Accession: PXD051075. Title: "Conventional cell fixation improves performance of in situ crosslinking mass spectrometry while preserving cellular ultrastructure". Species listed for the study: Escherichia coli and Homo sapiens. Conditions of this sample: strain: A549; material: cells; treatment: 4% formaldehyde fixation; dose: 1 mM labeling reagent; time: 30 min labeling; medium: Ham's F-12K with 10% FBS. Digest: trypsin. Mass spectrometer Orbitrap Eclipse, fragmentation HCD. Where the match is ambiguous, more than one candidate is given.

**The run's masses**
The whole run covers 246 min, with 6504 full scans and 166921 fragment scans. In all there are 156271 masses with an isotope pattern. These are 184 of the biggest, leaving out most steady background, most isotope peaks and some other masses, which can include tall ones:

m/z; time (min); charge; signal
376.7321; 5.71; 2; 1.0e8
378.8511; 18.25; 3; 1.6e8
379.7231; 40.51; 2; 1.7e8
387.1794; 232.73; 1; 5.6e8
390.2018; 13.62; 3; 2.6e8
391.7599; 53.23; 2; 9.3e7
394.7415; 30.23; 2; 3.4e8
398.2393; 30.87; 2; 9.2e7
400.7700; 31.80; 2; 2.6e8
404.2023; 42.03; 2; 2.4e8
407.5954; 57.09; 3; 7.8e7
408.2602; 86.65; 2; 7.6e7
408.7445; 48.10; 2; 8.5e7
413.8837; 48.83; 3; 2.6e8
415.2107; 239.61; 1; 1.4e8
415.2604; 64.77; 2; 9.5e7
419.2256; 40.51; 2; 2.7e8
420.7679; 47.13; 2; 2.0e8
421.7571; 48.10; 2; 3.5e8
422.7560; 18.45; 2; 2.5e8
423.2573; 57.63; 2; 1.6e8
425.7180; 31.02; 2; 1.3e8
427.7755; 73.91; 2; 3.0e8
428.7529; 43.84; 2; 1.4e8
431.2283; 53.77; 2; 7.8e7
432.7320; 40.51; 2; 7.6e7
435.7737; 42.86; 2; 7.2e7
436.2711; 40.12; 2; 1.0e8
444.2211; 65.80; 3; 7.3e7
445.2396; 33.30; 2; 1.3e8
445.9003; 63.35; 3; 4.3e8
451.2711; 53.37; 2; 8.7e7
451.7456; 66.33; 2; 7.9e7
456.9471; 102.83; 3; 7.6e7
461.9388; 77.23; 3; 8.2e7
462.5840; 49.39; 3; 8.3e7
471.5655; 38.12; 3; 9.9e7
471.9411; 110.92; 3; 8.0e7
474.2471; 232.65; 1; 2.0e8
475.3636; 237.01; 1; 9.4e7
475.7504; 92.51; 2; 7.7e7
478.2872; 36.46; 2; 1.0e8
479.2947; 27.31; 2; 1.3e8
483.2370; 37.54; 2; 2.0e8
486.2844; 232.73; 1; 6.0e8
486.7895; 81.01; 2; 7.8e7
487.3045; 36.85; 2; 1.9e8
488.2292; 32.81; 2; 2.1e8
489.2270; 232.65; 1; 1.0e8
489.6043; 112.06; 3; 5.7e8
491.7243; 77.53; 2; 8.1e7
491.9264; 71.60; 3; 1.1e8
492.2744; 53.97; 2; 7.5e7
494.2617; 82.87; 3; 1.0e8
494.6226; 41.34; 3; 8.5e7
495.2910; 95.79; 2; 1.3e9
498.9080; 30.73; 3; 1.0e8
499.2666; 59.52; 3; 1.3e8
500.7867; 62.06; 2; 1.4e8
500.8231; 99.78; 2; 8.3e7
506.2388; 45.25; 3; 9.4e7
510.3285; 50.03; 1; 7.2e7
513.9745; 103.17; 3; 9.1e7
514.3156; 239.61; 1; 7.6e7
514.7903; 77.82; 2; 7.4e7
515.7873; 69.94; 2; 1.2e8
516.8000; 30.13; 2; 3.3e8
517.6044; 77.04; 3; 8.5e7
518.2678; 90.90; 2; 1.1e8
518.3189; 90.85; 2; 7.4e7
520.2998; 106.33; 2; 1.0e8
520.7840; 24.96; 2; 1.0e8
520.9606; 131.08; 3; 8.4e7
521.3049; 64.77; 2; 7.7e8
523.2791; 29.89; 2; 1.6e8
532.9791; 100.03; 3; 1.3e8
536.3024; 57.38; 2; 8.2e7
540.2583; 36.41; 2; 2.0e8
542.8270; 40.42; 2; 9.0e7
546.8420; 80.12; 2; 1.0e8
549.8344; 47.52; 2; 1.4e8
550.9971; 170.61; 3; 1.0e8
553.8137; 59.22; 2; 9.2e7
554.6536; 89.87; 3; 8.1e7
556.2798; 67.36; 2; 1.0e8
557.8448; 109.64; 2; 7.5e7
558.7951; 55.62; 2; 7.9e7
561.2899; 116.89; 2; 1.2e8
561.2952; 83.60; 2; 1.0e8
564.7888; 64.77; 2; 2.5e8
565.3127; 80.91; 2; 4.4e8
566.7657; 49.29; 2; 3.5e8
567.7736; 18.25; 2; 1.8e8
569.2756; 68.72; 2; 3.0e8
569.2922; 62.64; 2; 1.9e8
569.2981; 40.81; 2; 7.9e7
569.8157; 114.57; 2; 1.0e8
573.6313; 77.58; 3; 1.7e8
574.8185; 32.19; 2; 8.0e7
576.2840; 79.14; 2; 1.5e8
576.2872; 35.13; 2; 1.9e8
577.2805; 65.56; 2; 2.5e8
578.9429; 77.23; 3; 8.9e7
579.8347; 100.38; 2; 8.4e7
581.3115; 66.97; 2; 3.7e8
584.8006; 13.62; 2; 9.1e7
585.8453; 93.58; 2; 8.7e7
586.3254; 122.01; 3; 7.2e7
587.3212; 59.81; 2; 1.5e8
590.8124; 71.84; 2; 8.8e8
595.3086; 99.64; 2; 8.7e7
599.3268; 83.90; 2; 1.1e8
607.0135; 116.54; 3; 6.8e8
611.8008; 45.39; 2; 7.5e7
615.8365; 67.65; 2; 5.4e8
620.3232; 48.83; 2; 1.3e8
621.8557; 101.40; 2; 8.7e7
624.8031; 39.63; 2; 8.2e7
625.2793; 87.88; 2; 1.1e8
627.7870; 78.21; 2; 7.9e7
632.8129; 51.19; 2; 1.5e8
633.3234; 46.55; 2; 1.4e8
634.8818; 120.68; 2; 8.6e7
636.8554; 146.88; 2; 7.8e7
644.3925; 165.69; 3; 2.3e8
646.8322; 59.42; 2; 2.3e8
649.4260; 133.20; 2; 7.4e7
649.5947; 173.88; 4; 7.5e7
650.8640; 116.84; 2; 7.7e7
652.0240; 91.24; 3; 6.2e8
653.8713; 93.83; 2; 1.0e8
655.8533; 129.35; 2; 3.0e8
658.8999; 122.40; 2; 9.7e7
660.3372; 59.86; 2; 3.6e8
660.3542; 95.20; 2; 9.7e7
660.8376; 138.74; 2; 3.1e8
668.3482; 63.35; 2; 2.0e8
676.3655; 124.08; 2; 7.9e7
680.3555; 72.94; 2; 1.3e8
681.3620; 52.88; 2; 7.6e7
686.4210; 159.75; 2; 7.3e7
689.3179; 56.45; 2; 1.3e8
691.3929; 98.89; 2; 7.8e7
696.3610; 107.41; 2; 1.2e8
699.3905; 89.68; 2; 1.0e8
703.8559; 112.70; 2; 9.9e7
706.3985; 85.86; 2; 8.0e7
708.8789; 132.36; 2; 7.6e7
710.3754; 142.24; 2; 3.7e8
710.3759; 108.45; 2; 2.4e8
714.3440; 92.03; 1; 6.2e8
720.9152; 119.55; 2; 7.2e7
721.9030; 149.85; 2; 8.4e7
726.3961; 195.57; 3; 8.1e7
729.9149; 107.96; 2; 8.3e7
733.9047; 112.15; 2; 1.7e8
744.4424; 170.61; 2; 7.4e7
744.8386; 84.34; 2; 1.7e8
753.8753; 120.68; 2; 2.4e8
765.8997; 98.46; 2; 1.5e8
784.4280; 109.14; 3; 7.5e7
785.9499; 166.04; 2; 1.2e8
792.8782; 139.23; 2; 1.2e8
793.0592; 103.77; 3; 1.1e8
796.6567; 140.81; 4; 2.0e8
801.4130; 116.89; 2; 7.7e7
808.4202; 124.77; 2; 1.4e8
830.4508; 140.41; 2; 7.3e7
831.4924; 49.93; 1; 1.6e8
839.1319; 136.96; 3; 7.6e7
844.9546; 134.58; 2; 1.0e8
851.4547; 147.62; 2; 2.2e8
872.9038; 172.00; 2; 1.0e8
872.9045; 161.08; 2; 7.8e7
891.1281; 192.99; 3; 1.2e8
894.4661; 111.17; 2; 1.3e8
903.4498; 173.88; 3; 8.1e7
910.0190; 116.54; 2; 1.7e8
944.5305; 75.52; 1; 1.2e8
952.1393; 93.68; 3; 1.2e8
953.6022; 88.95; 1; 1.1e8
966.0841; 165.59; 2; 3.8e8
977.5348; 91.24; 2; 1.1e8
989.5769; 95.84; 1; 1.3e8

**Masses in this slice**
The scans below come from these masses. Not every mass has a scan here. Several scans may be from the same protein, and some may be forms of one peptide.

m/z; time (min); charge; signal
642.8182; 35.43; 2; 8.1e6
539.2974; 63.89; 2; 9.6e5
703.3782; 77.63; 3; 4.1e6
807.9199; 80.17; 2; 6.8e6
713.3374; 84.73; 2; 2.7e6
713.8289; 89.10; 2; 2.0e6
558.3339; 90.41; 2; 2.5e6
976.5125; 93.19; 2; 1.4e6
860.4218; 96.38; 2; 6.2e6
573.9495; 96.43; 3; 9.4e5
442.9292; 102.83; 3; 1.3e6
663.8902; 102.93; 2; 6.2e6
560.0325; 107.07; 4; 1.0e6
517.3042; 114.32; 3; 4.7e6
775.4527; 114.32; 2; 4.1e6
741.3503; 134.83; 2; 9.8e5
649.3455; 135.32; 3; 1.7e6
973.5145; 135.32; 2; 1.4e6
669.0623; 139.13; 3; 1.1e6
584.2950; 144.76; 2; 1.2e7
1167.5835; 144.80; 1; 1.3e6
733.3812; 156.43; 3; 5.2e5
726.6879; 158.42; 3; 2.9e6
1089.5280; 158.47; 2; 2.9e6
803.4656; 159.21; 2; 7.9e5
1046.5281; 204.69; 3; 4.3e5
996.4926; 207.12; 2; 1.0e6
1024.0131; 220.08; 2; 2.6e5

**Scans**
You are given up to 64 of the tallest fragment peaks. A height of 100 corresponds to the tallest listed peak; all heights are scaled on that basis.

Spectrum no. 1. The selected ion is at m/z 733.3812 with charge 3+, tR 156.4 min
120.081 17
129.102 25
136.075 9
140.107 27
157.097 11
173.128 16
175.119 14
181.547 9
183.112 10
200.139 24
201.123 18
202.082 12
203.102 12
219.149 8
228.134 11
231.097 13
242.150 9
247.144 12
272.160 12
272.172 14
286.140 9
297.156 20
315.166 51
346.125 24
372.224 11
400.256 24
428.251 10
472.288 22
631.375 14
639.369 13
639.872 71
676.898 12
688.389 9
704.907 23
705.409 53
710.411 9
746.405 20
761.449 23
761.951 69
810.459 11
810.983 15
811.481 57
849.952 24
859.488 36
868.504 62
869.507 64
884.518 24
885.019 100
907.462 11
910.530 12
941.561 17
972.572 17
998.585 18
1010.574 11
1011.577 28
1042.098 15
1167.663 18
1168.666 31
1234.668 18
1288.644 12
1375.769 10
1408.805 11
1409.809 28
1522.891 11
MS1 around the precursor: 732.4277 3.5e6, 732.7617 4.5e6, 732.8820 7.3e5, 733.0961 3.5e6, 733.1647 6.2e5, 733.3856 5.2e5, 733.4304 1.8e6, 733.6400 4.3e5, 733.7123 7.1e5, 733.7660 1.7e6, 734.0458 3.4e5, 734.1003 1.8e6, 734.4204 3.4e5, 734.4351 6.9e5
Best candidate: GVEVDPSLIK(prop)DTWHQVYR, long shot
Fragment assignments:
mz,ion
129.102,a2
136.075,Y immonium
157.097,b2
175.119,y1
286.140,b3
849.952,y13++
907.462,y14++
1288.644,y9

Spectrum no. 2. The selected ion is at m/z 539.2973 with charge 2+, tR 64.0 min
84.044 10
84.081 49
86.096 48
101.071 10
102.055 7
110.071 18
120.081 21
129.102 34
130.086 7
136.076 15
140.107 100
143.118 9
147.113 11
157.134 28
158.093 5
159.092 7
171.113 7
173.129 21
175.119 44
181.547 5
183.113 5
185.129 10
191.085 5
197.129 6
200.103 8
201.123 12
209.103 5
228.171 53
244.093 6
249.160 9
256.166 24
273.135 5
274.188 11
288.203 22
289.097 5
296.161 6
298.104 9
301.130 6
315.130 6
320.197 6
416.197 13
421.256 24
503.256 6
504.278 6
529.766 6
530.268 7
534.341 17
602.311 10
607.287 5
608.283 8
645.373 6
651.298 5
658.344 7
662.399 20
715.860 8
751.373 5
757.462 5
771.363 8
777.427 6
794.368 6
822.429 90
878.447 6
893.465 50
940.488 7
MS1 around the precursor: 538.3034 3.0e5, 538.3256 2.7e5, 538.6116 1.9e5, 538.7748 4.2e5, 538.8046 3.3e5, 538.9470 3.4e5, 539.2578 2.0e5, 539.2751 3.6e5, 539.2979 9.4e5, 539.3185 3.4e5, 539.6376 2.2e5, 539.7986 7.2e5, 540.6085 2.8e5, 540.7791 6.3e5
Best candidate: K(prop)AC(cam)QIFVR, likely; else (prop)-KAC(cam)QIFVR, long shot
These differ only in where the modification sits.
Fragment assignments for the leading candidate:
mz,ion
84.044,Q-NH3 immonium
86.096,L/I immonium
101.071,Q immonium
120.081,F immonium
157.134,a1
158.093,y1-NH3
175.119,y1
228.171,a2
256.166,b2
274.188,y2
289.097,int(C(cam)Q)
416.197,b3
421.256,y3
534.341,y4
645.373,y5-NH3
662.399,y5
822.429,y6
893.465,y7

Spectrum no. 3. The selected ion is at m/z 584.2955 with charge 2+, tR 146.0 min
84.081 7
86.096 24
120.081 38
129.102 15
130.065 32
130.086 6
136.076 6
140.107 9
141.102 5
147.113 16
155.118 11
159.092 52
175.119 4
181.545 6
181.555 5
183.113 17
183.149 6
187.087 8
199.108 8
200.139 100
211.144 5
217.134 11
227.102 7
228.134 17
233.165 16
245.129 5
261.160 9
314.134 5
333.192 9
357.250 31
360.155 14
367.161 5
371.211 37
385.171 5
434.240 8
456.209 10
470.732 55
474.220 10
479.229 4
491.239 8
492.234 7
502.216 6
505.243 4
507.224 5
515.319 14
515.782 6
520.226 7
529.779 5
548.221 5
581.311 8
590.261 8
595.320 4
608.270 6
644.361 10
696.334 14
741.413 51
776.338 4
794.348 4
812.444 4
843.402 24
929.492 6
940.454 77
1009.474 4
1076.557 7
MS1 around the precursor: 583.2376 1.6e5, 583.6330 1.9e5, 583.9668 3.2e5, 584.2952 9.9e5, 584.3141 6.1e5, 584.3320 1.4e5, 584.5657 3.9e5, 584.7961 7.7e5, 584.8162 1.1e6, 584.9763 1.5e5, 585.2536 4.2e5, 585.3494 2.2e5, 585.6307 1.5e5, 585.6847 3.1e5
Best candidate: NLPFDFTWK, near certain
Fragment assignments:
mz,ion
84.081,K-NH3 immonium
86.096,L/I immonium
120.081,F immonium
129.102,y1-H2O
130.086,y1-NH3
147.113,y1
159.092,W immonium
183.149,int(LP-CO)
200.139,a2
211.144,int(LP)
217.134,int(PF-CO)
228.134,b2
245.129,int(PF)
333.192,y2
360.155,int(PFD)
434.240,y3
470.732,y7++
507.224,int(PFDF)
581.311,y4
608.270,int(PFDFT)
696.334,y5
794.348,int(PFDFTW)
843.402,y6
940.454,y7

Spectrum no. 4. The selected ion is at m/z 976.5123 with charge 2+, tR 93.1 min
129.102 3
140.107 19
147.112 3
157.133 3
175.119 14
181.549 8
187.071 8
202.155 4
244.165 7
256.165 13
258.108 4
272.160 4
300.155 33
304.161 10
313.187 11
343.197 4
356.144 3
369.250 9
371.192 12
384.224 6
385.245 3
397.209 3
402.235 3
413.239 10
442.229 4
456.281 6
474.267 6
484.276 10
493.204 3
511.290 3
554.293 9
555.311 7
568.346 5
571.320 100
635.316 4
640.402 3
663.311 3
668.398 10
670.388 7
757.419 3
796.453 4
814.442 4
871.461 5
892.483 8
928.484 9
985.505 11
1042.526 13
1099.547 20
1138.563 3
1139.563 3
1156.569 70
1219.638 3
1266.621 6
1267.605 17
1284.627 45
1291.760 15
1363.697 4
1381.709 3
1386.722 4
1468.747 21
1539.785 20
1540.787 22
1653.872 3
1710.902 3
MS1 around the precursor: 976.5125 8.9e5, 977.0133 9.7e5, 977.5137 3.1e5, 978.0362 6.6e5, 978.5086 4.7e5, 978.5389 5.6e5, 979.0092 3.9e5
Best candidate: GEIIAK(prop)QGGGGGGGSVPGIER, very likely
Fragment assignments:
mz,ion
175.119,y1
187.071,b2
256.165,int(AK(prop))
272.160,a3
300.155,b3
304.161,y2
313.187,int(K(prop)Q)
369.250,int(IAK(prop))
384.224,int(AK(prop)Q)
385.245,a4
397.209,int(PGIE)
413.239,b4
456.281,a5
474.267,y4
484.276,b5
554.293,y5-NH3
571.320,y5
640.402,a6
668.398,b6
670.388,y6
757.419,y7
796.453,b7
814.442,y8
871.461,y9
892.483,b9-H2O
928.484,y10
985.505,y11
1042.526,y12
1099.547,y13
1156.569,y14
1266.621,y15-H2O
1267.605,y15-NH3
1284.627,y15
1363.697,b16-H2O
1381.709,b16
1468.747,y16
1539.785,y17
1540.787,y17 13C

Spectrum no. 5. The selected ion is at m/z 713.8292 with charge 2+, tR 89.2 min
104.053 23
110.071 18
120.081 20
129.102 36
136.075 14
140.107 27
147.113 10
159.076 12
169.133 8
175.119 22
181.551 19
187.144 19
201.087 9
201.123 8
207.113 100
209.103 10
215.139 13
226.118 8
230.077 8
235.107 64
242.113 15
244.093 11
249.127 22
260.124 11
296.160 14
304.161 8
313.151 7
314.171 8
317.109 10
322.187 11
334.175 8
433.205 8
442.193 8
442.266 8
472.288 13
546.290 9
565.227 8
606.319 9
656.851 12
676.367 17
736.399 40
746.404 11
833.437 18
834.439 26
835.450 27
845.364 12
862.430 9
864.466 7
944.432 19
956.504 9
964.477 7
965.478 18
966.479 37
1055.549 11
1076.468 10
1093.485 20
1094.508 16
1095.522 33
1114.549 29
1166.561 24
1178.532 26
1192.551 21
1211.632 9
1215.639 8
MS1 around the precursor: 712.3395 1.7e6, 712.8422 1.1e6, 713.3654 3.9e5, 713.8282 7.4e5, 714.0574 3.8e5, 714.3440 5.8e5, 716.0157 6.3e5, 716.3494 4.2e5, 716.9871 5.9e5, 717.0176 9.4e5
Best candidate: SFVDKVGESNN(deam)MV, long shot; else SFVDKVGESN(deam)NMV, long shot
These differ only in where the modification sits.
Fragment assignments for the leading candidate:
mz,ion
104.053,M immonium
120.081,F immonium
207.113,a2
235.107,b2
249.127,y2
317.109,int(SNN(deam))
334.175,b3
442.266,int(VDKV)
565.227,y5
676.367,b6
834.439,a8
835.450,a8 13C
862.430,b8
1093.485,y10
1178.532,b11
1192.551,y11

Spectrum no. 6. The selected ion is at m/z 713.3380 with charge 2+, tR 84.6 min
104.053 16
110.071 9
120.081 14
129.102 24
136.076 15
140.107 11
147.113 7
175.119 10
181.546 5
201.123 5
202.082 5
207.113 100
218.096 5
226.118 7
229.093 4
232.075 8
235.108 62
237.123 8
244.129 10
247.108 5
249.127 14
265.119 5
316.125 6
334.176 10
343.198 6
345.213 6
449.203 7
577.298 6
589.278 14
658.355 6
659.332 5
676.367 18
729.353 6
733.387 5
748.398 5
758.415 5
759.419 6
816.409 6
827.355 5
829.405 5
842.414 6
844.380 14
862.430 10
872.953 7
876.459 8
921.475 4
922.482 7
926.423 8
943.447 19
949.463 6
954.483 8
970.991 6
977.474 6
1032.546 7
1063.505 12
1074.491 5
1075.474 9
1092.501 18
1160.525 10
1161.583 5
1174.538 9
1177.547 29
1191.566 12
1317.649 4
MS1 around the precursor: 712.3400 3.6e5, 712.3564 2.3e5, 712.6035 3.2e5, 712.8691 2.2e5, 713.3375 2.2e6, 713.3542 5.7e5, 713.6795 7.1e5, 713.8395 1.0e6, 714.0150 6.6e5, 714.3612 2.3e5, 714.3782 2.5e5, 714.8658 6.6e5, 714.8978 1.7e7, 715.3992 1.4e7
Best candidate: SFVDKVGESNNMV, near certain
Fragment assignments:
mz,ion
104.053,M immonium
120.081,F immonium
202.082,int(SN)
207.113,a2
229.093,int(NN)
235.108,b2
244.129,int(DK)
249.127,y2
316.125,int(SNN)
334.176,b3
343.198,int(VDK)
449.203,b4
577.298,b5
589.278,b11++
658.355,b6-H2O
676.367,b6
733.387,b7
862.430,b8
949.463,b9
977.474,y9
1063.505,b10
1074.491,y10-H2O
1075.474,y10-NH3
1092.501,y10
1160.525,b11-NH3
1174.538,y11-NH3
1177.547,b11
1191.566,y11
Apparently also in the isolation window: YTEGVQSLNWTK, charge 2, m/z 713.35; its peaks: y1 147.113, b2 265.119, y6 748.398, y7 876.459, y9 1032.546, y10 1161.583

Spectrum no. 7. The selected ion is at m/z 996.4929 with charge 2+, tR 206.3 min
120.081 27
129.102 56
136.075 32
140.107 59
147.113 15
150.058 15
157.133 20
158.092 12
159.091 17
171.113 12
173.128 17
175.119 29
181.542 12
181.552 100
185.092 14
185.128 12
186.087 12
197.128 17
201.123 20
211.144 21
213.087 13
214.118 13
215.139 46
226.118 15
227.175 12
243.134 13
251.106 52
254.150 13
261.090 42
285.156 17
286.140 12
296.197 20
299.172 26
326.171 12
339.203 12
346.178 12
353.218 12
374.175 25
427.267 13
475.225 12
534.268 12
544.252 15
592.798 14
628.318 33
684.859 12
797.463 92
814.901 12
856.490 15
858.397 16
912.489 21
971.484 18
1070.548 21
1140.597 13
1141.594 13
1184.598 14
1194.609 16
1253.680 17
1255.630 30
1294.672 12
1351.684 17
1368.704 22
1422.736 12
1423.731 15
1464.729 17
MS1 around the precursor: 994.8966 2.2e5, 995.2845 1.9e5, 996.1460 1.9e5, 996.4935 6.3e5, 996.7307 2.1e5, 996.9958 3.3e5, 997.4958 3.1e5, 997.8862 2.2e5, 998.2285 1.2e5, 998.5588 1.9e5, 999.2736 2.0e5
Best candidate: ALKNNSN(deam)DIVNAIMELTM, toss-up; else ALKNN(deam)SNDIVNAIMELTM, toss-up; else ALKN(deam)NSNDIVNAIMELTM, long shot
These differ only in where the modification sits.
Fragment assignments for the leading candidate:
mz,ion
150.058,y1
157.133,a2
185.128,b2
251.106,y2
285.156,int(VNA)
296.197,b3-NH3
299.172,int(NAI)
346.178,y3-H2O
374.175,int(IME)
427.267,b4
475.225,y4-H2O
592.798,b11++
628.318,b12++
684.859,b13++
814.901,b15++
858.397,b8
971.484,b9
1070.548,b10
1184.598,b11
1255.630,b12
1351.684,b13-NH3
1368.704,b13

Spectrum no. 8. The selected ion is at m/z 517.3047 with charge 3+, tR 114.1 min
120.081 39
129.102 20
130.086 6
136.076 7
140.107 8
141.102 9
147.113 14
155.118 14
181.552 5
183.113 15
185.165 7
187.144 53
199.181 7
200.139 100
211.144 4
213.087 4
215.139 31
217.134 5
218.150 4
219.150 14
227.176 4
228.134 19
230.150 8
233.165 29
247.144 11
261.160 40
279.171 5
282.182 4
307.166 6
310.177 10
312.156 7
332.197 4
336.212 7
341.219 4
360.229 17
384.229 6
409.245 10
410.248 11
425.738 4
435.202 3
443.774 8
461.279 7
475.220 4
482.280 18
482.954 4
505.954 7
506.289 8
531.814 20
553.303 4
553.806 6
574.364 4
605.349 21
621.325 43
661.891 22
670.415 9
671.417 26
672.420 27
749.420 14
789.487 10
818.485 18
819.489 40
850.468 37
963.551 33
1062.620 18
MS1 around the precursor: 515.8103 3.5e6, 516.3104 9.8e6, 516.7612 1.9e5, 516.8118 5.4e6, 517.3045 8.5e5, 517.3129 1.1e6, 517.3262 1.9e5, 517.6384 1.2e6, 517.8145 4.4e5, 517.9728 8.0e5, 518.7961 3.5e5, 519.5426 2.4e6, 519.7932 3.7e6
Best candidate: NILFVITKPDVYK, near certain
Fragment assignments:
mz,ion
120.081,F immonium
129.102,y1-H2O
130.086,y1-NH3
136.076,Y immonium
147.113,y1
187.144,int(IT-CO)
199.181,int(IL-CO)
200.139,a2
213.087,int(PD)
215.139,int(IT)
219.150,int(FV-CO)
227.176,int(IL)
228.134,b2
230.150,int(TK)
233.165,int(LF-CO)
247.144,int(FV)
261.160,int(LF)
310.177,y2
312.156,int(PDV)
341.219,b3
360.229,int(LFV)
409.245,y3
425.738,y7++
461.279,int(FVIT)
475.220,int(PDVY)
482.280,y8++
531.814,y9++
605.349,y10++
621.325,y5
661.891,y11++
749.420,y6
850.468,y7
963.551,y8
1062.620,y9

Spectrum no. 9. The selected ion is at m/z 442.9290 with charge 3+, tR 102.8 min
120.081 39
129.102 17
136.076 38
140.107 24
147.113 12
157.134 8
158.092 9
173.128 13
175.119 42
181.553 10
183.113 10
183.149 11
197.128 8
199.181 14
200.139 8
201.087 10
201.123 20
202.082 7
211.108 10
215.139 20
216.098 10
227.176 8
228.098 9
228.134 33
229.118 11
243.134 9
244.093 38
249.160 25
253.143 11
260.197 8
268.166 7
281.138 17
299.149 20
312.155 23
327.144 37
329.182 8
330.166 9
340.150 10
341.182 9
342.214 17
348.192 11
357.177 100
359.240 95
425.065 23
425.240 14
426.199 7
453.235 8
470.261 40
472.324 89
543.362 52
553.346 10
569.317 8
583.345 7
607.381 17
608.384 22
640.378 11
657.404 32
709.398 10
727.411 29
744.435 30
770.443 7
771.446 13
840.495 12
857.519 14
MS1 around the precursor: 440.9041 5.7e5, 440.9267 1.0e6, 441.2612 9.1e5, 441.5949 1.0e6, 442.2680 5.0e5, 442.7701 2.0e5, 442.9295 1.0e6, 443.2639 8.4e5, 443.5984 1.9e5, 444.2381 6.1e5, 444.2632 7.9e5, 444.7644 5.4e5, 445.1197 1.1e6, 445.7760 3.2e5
Best candidate: INEILSNALK(prop)R, very likely
Fragment assignments:
mz,ion
158.092,y1-NH3
173.128,int(LS-CO)
175.119,y1
183.113,int(LS-H2O)
199.181,int(IL-CO)
200.139,a2
201.123,int(LS)
202.082,int(SN)
211.108,b2-NH3
215.139,int(EI-CO)
216.098,int(NE-CO)
227.176,int(IL)
228.134,b2
243.134,int(EI)
244.093,int(NE)
329.182,a3
340.150,b3-NH3
342.214,y2-NH3
357.177,b3
359.240,y2
453.235,b4-NH3
470.261,b4
472.324,y3
543.362,y4
583.345,b5
640.378,y5-NH3
657.404,y5
727.411,y6-NH3
744.435,y6
840.495,y7-NH3
857.519,y7

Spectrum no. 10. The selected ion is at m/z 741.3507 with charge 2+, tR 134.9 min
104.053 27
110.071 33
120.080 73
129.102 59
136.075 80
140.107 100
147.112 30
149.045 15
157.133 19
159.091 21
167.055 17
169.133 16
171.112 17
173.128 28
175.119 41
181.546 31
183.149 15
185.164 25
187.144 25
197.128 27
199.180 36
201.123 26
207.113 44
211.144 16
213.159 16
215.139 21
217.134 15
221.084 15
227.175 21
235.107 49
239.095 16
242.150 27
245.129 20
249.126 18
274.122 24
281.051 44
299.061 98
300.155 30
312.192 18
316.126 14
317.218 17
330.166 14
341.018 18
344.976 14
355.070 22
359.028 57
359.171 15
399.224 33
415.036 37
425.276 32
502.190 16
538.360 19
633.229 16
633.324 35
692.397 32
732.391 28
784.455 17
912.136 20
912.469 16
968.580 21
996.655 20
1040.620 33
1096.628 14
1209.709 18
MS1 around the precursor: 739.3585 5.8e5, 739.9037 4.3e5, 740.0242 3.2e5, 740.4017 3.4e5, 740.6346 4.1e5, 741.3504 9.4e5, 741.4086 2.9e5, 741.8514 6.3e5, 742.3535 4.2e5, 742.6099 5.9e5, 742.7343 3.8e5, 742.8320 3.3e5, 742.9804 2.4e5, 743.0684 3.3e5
Best candidate: SFVDK(prop)VGESNNMV, toss-up
Fragment assignments:
mz,ion
104.053,M immonium
120.080,F immonium
207.113,a2
235.107,b2
249.126,y2
633.324,b5
732.391,b6

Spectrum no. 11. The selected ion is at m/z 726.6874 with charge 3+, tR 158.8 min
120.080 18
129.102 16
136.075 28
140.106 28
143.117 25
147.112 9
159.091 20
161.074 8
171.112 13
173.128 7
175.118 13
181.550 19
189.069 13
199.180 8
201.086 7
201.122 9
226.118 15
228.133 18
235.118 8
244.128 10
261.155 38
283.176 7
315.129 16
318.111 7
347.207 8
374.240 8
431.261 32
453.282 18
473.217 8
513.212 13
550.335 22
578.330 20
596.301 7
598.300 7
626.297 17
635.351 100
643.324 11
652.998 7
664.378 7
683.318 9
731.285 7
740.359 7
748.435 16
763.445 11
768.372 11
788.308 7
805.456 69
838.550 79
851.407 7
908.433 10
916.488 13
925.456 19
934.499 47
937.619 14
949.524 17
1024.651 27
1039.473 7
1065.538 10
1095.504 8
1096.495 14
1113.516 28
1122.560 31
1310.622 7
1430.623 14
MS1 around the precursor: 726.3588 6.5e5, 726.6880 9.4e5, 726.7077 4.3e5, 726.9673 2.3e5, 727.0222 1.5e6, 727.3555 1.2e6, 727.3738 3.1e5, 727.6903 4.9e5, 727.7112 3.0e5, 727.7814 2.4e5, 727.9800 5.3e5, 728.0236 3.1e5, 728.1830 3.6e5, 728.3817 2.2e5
Best candidate: GIGMGNIGPAGMGMEGIGFGINK, near certain
Fragment assignments:
mz,ion
120.080,F immonium
129.102,y1-H2O
143.117,a2
147.112,y1
161.074,int(GM-CO)
171.112,b2
189.069,int(GM)
226.118,int(GPA)
228.133,b3
244.128,y2-NH3
261.155,y2
318.111,int(GME)
374.240,y3
431.261,y4
513.212,b6-NH3
578.330,y5
626.297,b7-NH3
635.351,y6
643.324,b7
683.318,b8-NH3
748.435,y7
768.372,y16++
805.456,y8
851.407,b10-NH3
908.433,b11-NH3
916.488,y9-H2O
925.456,b11
934.499,y9
1039.473,b12-NH3
1065.538,y10
1095.504,b13-H2O
1096.495,b13-NH3
1113.516,b13
1122.560,y11
1310.622,y13
1430.623,b16

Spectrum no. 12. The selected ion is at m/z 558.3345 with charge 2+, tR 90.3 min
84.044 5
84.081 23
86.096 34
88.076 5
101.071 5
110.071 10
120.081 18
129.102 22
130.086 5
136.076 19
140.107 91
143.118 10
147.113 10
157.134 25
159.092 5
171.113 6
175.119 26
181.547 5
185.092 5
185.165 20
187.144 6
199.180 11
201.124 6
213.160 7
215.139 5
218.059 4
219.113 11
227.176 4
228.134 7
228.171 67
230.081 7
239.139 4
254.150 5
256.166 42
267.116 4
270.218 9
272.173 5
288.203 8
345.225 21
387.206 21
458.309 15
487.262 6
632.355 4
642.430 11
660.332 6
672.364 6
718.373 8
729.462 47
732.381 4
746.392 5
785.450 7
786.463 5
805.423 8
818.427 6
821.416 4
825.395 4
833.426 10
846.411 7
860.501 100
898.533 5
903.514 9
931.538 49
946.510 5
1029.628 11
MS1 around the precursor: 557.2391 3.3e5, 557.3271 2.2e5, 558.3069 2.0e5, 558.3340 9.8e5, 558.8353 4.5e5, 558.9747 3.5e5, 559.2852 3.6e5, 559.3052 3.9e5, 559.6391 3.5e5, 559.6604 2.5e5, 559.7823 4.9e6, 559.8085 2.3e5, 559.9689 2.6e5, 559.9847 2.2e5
Best candidate: K(prop)AMSK(prop)LGLR, likely; else (prop)-KAMSK(prop)LGLR, long shot
These differ only in where the modification sits.
Fragment assignments for the leading candidate:
mz,ion
86.096,L/I immonium
143.118,int(LG-CO)
157.134,a1
171.113,int(LG)
175.119,y1
228.171,a2
239.139,b2-NH3
256.166,b2
288.203,y2
345.225,y3
387.206,b3
458.309,y4
642.430,y5
729.462,y6
860.501,y7
931.538,y8

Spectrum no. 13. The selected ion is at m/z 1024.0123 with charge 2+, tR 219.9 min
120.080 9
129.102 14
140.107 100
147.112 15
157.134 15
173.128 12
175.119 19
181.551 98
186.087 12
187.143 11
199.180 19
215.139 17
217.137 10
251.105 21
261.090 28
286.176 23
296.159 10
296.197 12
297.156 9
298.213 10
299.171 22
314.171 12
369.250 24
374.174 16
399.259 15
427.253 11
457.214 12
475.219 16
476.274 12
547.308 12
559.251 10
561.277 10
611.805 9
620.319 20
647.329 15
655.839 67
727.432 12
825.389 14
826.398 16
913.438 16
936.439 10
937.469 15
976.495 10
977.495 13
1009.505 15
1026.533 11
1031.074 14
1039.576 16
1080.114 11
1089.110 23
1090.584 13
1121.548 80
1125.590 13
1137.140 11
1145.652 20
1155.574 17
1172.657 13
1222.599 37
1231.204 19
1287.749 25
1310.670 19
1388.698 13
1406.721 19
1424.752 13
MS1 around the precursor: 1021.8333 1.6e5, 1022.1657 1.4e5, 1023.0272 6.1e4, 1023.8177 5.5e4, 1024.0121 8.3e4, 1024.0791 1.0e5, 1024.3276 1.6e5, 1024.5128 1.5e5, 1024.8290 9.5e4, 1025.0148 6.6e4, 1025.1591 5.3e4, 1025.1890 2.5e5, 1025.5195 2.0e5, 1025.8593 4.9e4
Best candidate: ALK(prop)NNSNDIVNAIMELTM, long shot
Fragment assignments:
mz,ion
157.134,a2
251.105,y2
299.171,int(NAI)
369.250,b3
374.174,int(IME)
475.219,y4-H2O
611.805,b11-NH3++
620.319,b11++
647.329,b12-NH3++
655.839,b12++
913.438,b8
1125.590,b10
1222.599,b11-NH3
1310.670,b12
1406.721,b13-NH3

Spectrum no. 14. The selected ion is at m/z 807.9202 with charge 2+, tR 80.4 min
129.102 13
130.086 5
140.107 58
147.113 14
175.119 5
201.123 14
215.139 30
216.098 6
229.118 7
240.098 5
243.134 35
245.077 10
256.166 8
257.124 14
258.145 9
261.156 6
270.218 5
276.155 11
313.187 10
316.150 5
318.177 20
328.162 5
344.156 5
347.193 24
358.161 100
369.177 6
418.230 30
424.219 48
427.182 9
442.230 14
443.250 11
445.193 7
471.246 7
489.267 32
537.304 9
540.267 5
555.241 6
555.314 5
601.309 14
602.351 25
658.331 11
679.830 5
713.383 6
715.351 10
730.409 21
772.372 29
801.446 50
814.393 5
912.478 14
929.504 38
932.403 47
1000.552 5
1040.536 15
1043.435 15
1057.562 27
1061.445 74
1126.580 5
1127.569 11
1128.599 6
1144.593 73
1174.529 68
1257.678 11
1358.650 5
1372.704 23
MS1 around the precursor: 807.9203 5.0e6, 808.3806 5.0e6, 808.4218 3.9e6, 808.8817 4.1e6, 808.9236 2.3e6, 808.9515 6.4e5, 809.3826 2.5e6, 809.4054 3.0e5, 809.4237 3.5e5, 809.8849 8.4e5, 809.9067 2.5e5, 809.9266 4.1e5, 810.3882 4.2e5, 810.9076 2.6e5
Best candidate: IEDLSQQAQLAAAEK, near certain
Fragment assignments:
mz,ion
129.102,y1-H2O
130.086,y1-NH3
147.113,y1
201.123,int(LS)
215.139,a2
216.098,int(SQ)
229.118,int(DL)
243.134,b2
245.077,int(ED)
256.166,int(LAA)
257.124,int(QQ)
258.145,y2-H2O
276.155,y2
313.187,int(AQL)
316.150,int(DLS)
328.162,int(QQA)
344.156,int(SQQ)
347.193,y3
358.161,b3
418.230,y4
443.250,a4
445.193,int(EDLS)
471.246,b4
489.267,y5
540.267,b5-H2O
602.351,y6
713.383,y7-NH3
730.409,y7
801.446,y8
814.393,b7
912.478,y9-NH3
929.504,y9
1040.536,y10-NH3
1057.562,y10
1126.580,b10
1127.569,y11-NH3
1144.593,y11
1257.678,y12
1372.704,y13

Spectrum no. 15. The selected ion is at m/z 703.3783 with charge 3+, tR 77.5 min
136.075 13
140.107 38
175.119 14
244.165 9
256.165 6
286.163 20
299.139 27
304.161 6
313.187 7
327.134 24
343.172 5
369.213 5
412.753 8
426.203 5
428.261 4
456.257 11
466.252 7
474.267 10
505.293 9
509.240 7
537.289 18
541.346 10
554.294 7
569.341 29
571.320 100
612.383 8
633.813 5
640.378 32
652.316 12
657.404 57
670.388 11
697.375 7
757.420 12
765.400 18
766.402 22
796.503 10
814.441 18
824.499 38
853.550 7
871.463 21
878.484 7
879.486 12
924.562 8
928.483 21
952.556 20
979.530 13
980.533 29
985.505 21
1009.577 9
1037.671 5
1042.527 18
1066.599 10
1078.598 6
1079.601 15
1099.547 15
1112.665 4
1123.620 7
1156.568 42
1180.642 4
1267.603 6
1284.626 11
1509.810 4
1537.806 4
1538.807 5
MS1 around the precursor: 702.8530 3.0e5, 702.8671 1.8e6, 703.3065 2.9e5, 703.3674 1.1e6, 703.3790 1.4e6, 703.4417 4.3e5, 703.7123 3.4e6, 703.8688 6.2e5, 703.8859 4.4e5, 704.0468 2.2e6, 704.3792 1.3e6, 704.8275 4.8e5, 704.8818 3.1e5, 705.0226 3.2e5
Compared with scan 4, the neutral mass is about 156.10 Da heavier. Shared peaks include scan 4's y8, y9, y10, y11, y12, y13, y14 and y15. Moved by the same mass: scan 4's b2 to 343.172 (b3 here), b3 to 456.257 (b4 here), b4 to 569.341 (b5 here), b5 to 640.378 (b6 here), b6 to 824.499 (b7 here).
Best candidate: RGEIIAK(prop)QGGGGGGGSVPGIER, very likely
Fragment assignments:
mz,ion
175.119,y1
256.165,int(AK(prop))
286.163,y5++
304.161,y2
313.187,int(K(prop)Q)
343.172,b3
412.753,b7++
428.261,a4
456.257,b4
474.267,y4
505.293,b9++
541.346,a5
554.294,y5-NH3
569.341,b5
571.320,y5
612.383,a6
633.813,y15-H2O++
640.378,b6
670.388,y6
697.375,prec-H2O+++
757.420,y7
796.503,a7
814.441,y8
824.499,b7
871.463,y9
924.562,a8
928.483,y10
952.556,b8
985.505,y11
1009.577,b9
1042.527,y12
1066.599,b10
1099.547,y13
1123.620,b11
1156.568,y14
1180.642,b12
1267.603,y15-NH3
1284.626,y15
1509.810,a17
1537.806,b17
1538.807,b17 13C

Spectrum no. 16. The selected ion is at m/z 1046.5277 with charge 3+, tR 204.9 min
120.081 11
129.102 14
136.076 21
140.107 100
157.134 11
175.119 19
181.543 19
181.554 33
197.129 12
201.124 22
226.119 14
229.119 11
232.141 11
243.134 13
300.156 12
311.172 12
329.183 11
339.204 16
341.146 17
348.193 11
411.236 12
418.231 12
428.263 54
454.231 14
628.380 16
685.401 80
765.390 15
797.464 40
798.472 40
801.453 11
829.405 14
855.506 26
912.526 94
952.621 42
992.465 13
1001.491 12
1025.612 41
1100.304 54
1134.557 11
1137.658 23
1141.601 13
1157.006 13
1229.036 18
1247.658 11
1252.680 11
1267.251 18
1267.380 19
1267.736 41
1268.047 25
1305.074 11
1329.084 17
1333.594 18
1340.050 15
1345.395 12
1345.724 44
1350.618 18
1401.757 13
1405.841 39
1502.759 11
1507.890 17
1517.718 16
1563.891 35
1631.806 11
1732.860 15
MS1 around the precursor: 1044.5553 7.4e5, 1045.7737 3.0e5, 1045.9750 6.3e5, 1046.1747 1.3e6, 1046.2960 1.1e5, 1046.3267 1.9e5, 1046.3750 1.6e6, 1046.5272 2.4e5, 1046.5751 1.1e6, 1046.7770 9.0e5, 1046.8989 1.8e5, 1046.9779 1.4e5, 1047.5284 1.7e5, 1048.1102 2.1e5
Best candidate: SPASDTYIVFGEAKIEDLSQQAQLAAAEK(prop) isolated at M+1, toss-up
Fragment assignments:
mz,ion
120.081,F immonium
136.076,Y immonium
229.119,y4-NH3++

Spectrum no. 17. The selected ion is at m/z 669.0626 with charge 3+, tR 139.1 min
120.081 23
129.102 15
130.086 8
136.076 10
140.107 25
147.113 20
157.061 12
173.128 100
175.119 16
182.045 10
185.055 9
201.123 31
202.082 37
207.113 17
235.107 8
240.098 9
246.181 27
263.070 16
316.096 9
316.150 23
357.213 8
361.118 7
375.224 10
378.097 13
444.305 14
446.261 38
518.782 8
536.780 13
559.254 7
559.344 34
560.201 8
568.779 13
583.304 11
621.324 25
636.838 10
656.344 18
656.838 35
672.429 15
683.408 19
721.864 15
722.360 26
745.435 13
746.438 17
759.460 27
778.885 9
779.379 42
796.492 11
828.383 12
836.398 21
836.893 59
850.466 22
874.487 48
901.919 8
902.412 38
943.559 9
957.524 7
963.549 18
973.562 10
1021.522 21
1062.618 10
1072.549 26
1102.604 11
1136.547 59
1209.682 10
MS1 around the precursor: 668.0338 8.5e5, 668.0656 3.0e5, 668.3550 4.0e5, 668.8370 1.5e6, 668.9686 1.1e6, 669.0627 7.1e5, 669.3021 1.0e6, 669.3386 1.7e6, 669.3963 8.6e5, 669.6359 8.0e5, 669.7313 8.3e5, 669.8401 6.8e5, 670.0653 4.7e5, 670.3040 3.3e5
Best candidate: K(prop)SK(prop)NILFVITKPDVYK, toss-up
Fragment assignments:
mz,ion
120.081,F immonium
129.102,y1-H2O
130.086,y1-NH3
136.076,Y immonium
147.113,y1
621.324,y5
683.408,b5
796.492,b6
850.466,y7
943.559,b7
963.549,y8
1062.618,y9
1209.682,y10

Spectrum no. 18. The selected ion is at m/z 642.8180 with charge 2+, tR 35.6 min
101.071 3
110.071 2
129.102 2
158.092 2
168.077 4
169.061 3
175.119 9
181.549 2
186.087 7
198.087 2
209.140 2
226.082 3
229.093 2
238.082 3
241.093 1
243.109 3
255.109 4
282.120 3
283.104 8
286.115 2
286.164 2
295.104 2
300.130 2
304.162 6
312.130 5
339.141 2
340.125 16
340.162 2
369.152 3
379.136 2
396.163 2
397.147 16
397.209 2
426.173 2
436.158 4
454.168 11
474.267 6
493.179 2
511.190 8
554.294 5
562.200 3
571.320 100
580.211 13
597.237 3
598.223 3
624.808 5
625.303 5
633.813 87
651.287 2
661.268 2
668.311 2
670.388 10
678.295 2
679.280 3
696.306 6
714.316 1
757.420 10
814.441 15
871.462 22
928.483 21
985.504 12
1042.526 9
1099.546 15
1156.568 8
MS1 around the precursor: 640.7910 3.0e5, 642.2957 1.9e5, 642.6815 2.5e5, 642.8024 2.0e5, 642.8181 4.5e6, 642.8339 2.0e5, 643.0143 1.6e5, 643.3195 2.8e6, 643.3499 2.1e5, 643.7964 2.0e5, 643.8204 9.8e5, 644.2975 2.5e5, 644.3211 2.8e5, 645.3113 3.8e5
Relative to scan 4, the neutral mass is about 667.39 Da lighter. The peaks in common include scan 4's y7, y8, y9, y10, y11, y12, y13 and y14. Shifted by that mass: scan 4's b16 to 714.316 (b10 here).
Best candidate: QGGGGGGGSVPGIER, near certain
Fragment assignments:
mz,ion
101.071,a1
158.092,a2
168.077,b2-H2O
169.061,b2-NH3
175.119,y1
186.087,b2
226.082,b3-NH3
229.093,int(GGGG)
243.109,b3
282.120,b4-H2O
283.104,b4-NH3
300.130,b4
304.162,y2
339.141,b5-H2O
340.125,b5-NH3
396.163,b6-H2O
397.147,b6-NH3
397.209,int(PGIE)
454.168,b7-NH3
474.267,y4
511.190,b8-NH3
554.294,y5-NH3
571.320,y5
597.237,b9-H2O
598.223,b9-NH3
633.813,prec-H2O++
670.388,y6
696.306,b10-H2O
714.316,b10
757.420,y7
814.441,y8
871.462,y9
928.483,y10
985.504,y11
1042.526,y12
1099.546,y13
1156.568,y14

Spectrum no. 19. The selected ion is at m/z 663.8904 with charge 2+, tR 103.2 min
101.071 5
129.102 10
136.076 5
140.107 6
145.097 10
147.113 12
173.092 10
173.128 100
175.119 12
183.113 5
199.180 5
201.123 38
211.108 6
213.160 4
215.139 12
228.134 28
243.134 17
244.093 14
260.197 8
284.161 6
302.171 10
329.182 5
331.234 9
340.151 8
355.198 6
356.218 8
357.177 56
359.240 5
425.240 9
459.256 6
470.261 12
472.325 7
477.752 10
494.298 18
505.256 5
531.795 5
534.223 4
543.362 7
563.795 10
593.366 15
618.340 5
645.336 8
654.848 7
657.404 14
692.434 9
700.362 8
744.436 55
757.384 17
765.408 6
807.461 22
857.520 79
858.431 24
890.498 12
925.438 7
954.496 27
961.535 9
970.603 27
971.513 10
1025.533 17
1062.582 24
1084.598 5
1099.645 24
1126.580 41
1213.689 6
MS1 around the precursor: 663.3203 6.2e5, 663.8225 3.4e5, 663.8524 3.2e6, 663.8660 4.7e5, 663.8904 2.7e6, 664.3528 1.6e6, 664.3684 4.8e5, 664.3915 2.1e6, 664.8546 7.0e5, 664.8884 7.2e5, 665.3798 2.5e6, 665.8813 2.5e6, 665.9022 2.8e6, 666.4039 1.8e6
Same neutral mass as scan 9, at another charge and at about the same time. The peaks in common include scan 9's b4, y1, y2, y3, y4, y5, y6 and y7.
Best candidate: INEILSNALK(prop)R, very likely
Fragment assignments:
mz,ion
175.119,y1
211.108,b2-NH3
228.134,b2
329.182,a3
340.151,b3-NH3
356.218,int(EIL)
357.177,b3
359.240,y2
470.261,b4
472.325,y3
543.362,y4
657.404,y5
744.436,y6
857.520,y7
970.603,y8
1099.645,y9
1213.689,y10

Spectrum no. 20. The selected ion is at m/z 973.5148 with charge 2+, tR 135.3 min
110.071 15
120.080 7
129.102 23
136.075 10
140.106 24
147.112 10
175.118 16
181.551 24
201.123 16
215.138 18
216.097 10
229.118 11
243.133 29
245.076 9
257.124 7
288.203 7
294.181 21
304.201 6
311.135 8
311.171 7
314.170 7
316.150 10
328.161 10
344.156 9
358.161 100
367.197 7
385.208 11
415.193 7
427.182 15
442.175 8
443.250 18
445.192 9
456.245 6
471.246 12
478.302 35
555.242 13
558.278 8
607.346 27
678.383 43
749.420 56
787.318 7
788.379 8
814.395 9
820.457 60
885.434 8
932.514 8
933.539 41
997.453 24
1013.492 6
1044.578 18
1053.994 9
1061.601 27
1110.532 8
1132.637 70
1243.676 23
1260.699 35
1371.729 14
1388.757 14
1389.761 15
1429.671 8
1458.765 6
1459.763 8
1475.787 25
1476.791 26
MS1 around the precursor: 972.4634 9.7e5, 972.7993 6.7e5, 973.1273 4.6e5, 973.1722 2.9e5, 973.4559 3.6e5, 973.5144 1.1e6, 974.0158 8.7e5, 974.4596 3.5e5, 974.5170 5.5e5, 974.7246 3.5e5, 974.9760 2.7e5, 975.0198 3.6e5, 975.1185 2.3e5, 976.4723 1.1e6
Against scan 14, the neutral mass is about 331.19 Da heavier. Shared peaks include scan 14's b2, b3, b4, b7 and y1. Shifted by that mass: that scan's y2 to 607.346 (y4 here), y3 to 678.383 (y5 here), y4 to 749.420 (y6 here), y5 to 820.457 (y7 here), y6 to 933.539 (y8 here).
Best candidate: IEDLSQQAQLAAAEK(prop)FK, very likely
Fragment assignments:
mz,ion
120.080,F immonium
129.102,y1-H2O
147.112,y1
201.123,int(LS)
215.138,a2
216.097,int(SQ)
229.118,int(DL)
243.133,b2
245.076,int(ED)
257.124,int(QQ)
294.181,y2
314.170,int(EK(prop))
316.150,int(DLS)
328.161,int(QQA)
344.156,int(SQQ)
358.161,b3
367.197,int(AEK(prop)-H2O)
385.208,int(AEK(prop))
415.193,int(SQQA)
443.250,a4
445.192,int(EDLS)
456.245,int(AAEK(prop))
471.246,b4
478.302,y3
558.278,b5
607.346,y4
678.383,y5
749.420,y6
814.395,b7
820.457,y7
885.434,b8
933.539,y8
1013.492,b9
1044.578,y9-NH3
1061.601,y9
1132.637,y10
1243.676,y11-NH3
1260.699,y11
1371.729,y12-NH3
1388.757,y12
1389.761,y12 13C
1458.765,y13-NH3
1459.763,y13-NH3 13C
1475.787,y13
1476.791,y13 13C

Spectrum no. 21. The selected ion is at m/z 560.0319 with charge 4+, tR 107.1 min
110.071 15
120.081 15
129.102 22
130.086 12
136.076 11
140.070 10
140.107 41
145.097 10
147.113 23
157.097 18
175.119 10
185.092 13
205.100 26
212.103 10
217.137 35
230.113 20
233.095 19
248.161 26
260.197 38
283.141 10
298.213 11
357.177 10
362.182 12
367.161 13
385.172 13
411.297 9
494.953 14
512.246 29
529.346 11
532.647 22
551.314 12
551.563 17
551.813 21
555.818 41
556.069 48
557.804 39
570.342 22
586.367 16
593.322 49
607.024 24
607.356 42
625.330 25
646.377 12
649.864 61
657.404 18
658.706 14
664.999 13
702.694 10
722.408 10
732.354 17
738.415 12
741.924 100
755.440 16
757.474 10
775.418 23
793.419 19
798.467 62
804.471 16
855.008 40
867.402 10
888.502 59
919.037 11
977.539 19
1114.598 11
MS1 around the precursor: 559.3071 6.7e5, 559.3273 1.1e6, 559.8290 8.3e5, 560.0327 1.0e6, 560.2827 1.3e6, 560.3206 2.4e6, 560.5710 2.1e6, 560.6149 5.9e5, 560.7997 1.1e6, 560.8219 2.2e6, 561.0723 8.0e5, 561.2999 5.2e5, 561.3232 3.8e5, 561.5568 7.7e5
Best candidate: MLK(prop)DKFNEC(cam)GHVLYADIK, long shot; else MLKDK(prop)FNEC(cam)GHVLYADIK, long shot
These differ only in where the modification sits.
Fragment assignments for the leading candidate:
mz,ion
110.071,H immonium
120.081,F immonium
129.102,y1-H2O
130.086,y1-NH3
136.076,Y immonium
147.113,y1
217.137,a2
260.197,y2
664.999,y16+++
702.694,y17+++
722.408,y6

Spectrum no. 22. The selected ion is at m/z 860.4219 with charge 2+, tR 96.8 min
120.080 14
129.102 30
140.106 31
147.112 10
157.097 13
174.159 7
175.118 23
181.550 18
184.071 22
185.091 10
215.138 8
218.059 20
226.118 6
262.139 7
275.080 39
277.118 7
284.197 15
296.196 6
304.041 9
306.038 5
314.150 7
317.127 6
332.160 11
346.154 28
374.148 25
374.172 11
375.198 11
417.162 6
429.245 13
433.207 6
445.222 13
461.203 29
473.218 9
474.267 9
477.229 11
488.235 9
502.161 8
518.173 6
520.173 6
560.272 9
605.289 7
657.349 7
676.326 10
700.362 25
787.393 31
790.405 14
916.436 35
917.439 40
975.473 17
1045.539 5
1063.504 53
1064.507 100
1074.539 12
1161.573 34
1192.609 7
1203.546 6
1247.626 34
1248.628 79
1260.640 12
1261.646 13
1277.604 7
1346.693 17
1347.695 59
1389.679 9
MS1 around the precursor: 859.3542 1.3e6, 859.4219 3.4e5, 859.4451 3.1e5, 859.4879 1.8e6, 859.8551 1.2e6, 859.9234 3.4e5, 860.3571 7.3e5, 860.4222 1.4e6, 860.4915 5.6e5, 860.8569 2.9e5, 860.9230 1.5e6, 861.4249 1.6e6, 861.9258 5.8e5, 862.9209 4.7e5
Best candidate: GC(cam)GVVK(prop)FESPEVAER, very likely
Fragment assignments:
mz,ion
120.080,F immonium
175.118,y1
218.059,b2
275.080,b3
317.127,int(C(cam)GV)
346.154,a4
374.148,b4
375.198,y3
445.222,a5
461.203,int(FESP)
473.218,b5
474.267,y4
700.362,y6
787.393,y7
916.436,y8
917.439,y8 13C
1063.504,y9
1247.626,y10
1346.693,y11

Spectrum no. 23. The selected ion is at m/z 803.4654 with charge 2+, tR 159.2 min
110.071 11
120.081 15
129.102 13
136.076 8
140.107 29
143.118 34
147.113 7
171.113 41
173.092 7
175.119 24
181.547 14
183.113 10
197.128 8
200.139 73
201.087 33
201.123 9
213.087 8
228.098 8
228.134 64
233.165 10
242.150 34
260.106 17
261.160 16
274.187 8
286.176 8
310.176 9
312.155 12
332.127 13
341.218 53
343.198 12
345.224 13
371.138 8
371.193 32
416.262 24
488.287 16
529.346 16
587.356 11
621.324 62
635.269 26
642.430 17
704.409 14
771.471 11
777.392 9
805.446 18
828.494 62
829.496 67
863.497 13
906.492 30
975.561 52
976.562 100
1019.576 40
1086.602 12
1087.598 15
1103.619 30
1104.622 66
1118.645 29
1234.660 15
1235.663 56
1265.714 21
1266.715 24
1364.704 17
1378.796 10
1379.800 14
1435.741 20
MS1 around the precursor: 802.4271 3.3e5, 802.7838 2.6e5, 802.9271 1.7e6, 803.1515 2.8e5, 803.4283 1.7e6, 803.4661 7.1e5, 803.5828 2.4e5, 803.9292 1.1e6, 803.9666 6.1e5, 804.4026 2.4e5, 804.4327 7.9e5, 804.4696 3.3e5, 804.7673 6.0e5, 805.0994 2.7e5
Compared with scan 8, this peptide measures about 56.02 Da heavier. The peaks in common include scan 8's b2, b3, y1, y2 and y5. Moved by the same mass: that scan's y6 to 805.446, y7 to 906.492, y8 to 1019.576, y9 to 1118.645.
Best candidate: NILFVITK(prop)PDVYK, very likely
Fragment assignments:
mz,ion
120.081,F immonium
129.102,y1-H2O
136.076,Y immonium
147.113,y1
200.139,a2
228.134,b2
310.176,y2
312.155,int(PDV)
341.218,b3
488.287,b4
587.356,b5
621.324,y5
805.446,y6
906.492,y7
1019.576,y8
1118.645,y9
1265.714,y10
1266.715,y10 13C
1378.796,y11
1379.800,y11 13C

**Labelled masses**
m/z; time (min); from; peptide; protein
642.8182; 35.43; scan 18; QGGGGGGGSVPGIER; HNRNPM
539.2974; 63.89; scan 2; K(prop)AC(cam)QIFVR (site uncertain); HNRNPM
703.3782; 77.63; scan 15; RGEIIAK(prop)QGGGGGGGSVPGIER; HNRNPM
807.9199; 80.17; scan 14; IEDLSQQAQLAAAEK; NACA
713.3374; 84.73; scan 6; SFVDKVGESNNMV; GOLT1B
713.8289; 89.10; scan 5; SFVDKVGESNN(deam)MV (only a guess); GOLT1B, if the peptide is right
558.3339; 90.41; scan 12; K(prop)AMSK(prop)LGLR (site uncertain); NACA (or a close relative)
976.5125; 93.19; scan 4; GEIIAK(prop)QGGGGGGGSVPGIER; HNRNPM
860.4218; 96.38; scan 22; GC(cam)GVVK(prop)FESPEVAER; HNRNPM
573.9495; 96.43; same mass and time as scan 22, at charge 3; GC(cam)GVVK(prop)FESPEVAER; HNRNPM
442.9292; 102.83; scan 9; INEILSNALK(prop)R; HNRNPM
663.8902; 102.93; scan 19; INEILSNALK(prop)R; HNRNPM
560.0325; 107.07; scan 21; MLK(prop)DKFNEC(cam)GHVLYADIK (only a guess); HNRNPM, if the peptide is right
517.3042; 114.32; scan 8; NILFVITKPDVYK; NACA (or a close relative)
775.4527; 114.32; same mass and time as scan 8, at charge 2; NILFVITKPDVYK; NACA (or a close relative)
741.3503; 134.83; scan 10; SFVDK(prop)VGESNNMV (only a guess); GOLT1B, if the peptide is right
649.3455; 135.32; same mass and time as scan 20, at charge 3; IEDLSQQAQLAAAEK(prop)FK; NACA
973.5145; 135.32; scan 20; IEDLSQQAQLAAAEK(prop)FK; NACA
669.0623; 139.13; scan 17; K(prop)SK(prop)NILFVITKPDVYK (only a guess); NACA (or a close relative), if the peptide is right
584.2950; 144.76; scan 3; NLPFDFTWK; HNRNPM
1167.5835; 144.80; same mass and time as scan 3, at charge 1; NLPFDFTWK; HNRNPM
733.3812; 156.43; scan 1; GVEVDPSLIK(prop)DTWHQVYR (only a guess); OPA1, if the peptide is right
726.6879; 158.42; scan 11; GIGMGNIGPAGMGMEGIGFGINK; HNRNPM
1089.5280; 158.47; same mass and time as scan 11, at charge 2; GIGMGNIGPAGMGMEGIGFGINK; HNRNPM
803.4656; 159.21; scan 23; NILFVITK(prop)PDVYK; NACA (or a close relative)
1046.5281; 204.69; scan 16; SPASDTYIVFGEAKIEDLSQQAQLAAAEK(prop) isolated at M+1 (only a guess); NACA, if the peptide is right
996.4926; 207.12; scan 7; ALKNNSN(deam)DIVNAIMELTM (site uncertain); NACA
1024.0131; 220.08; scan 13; ALK(prop)NNSNDIVNAIMELTM (only a guess); NACA, if the peptide is right

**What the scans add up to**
- Scans 2, 3, 4, 9, 11, 15, 18, 19 and 22: 8 peptides of Heterogeneous nuclear ribonucleoprotein M (HNRNPM, P52272). These scans cover residues 323-345, 372-403, 651-667 and 693-707 of its 730 residues. Scan 21 may belong here too.
- Scans 7, 8, 12, 14, 20 and 23: 5 peptides of Nascent polypeptide-associated complex subunit alpha (NACA, Q13765). These scans cover residues 78-86, 101-113, 128-144 and 198-215 of its 215 residues. 2 of the peptides could also come from a close relative. Scans 13, 16 and 17 may belong here too.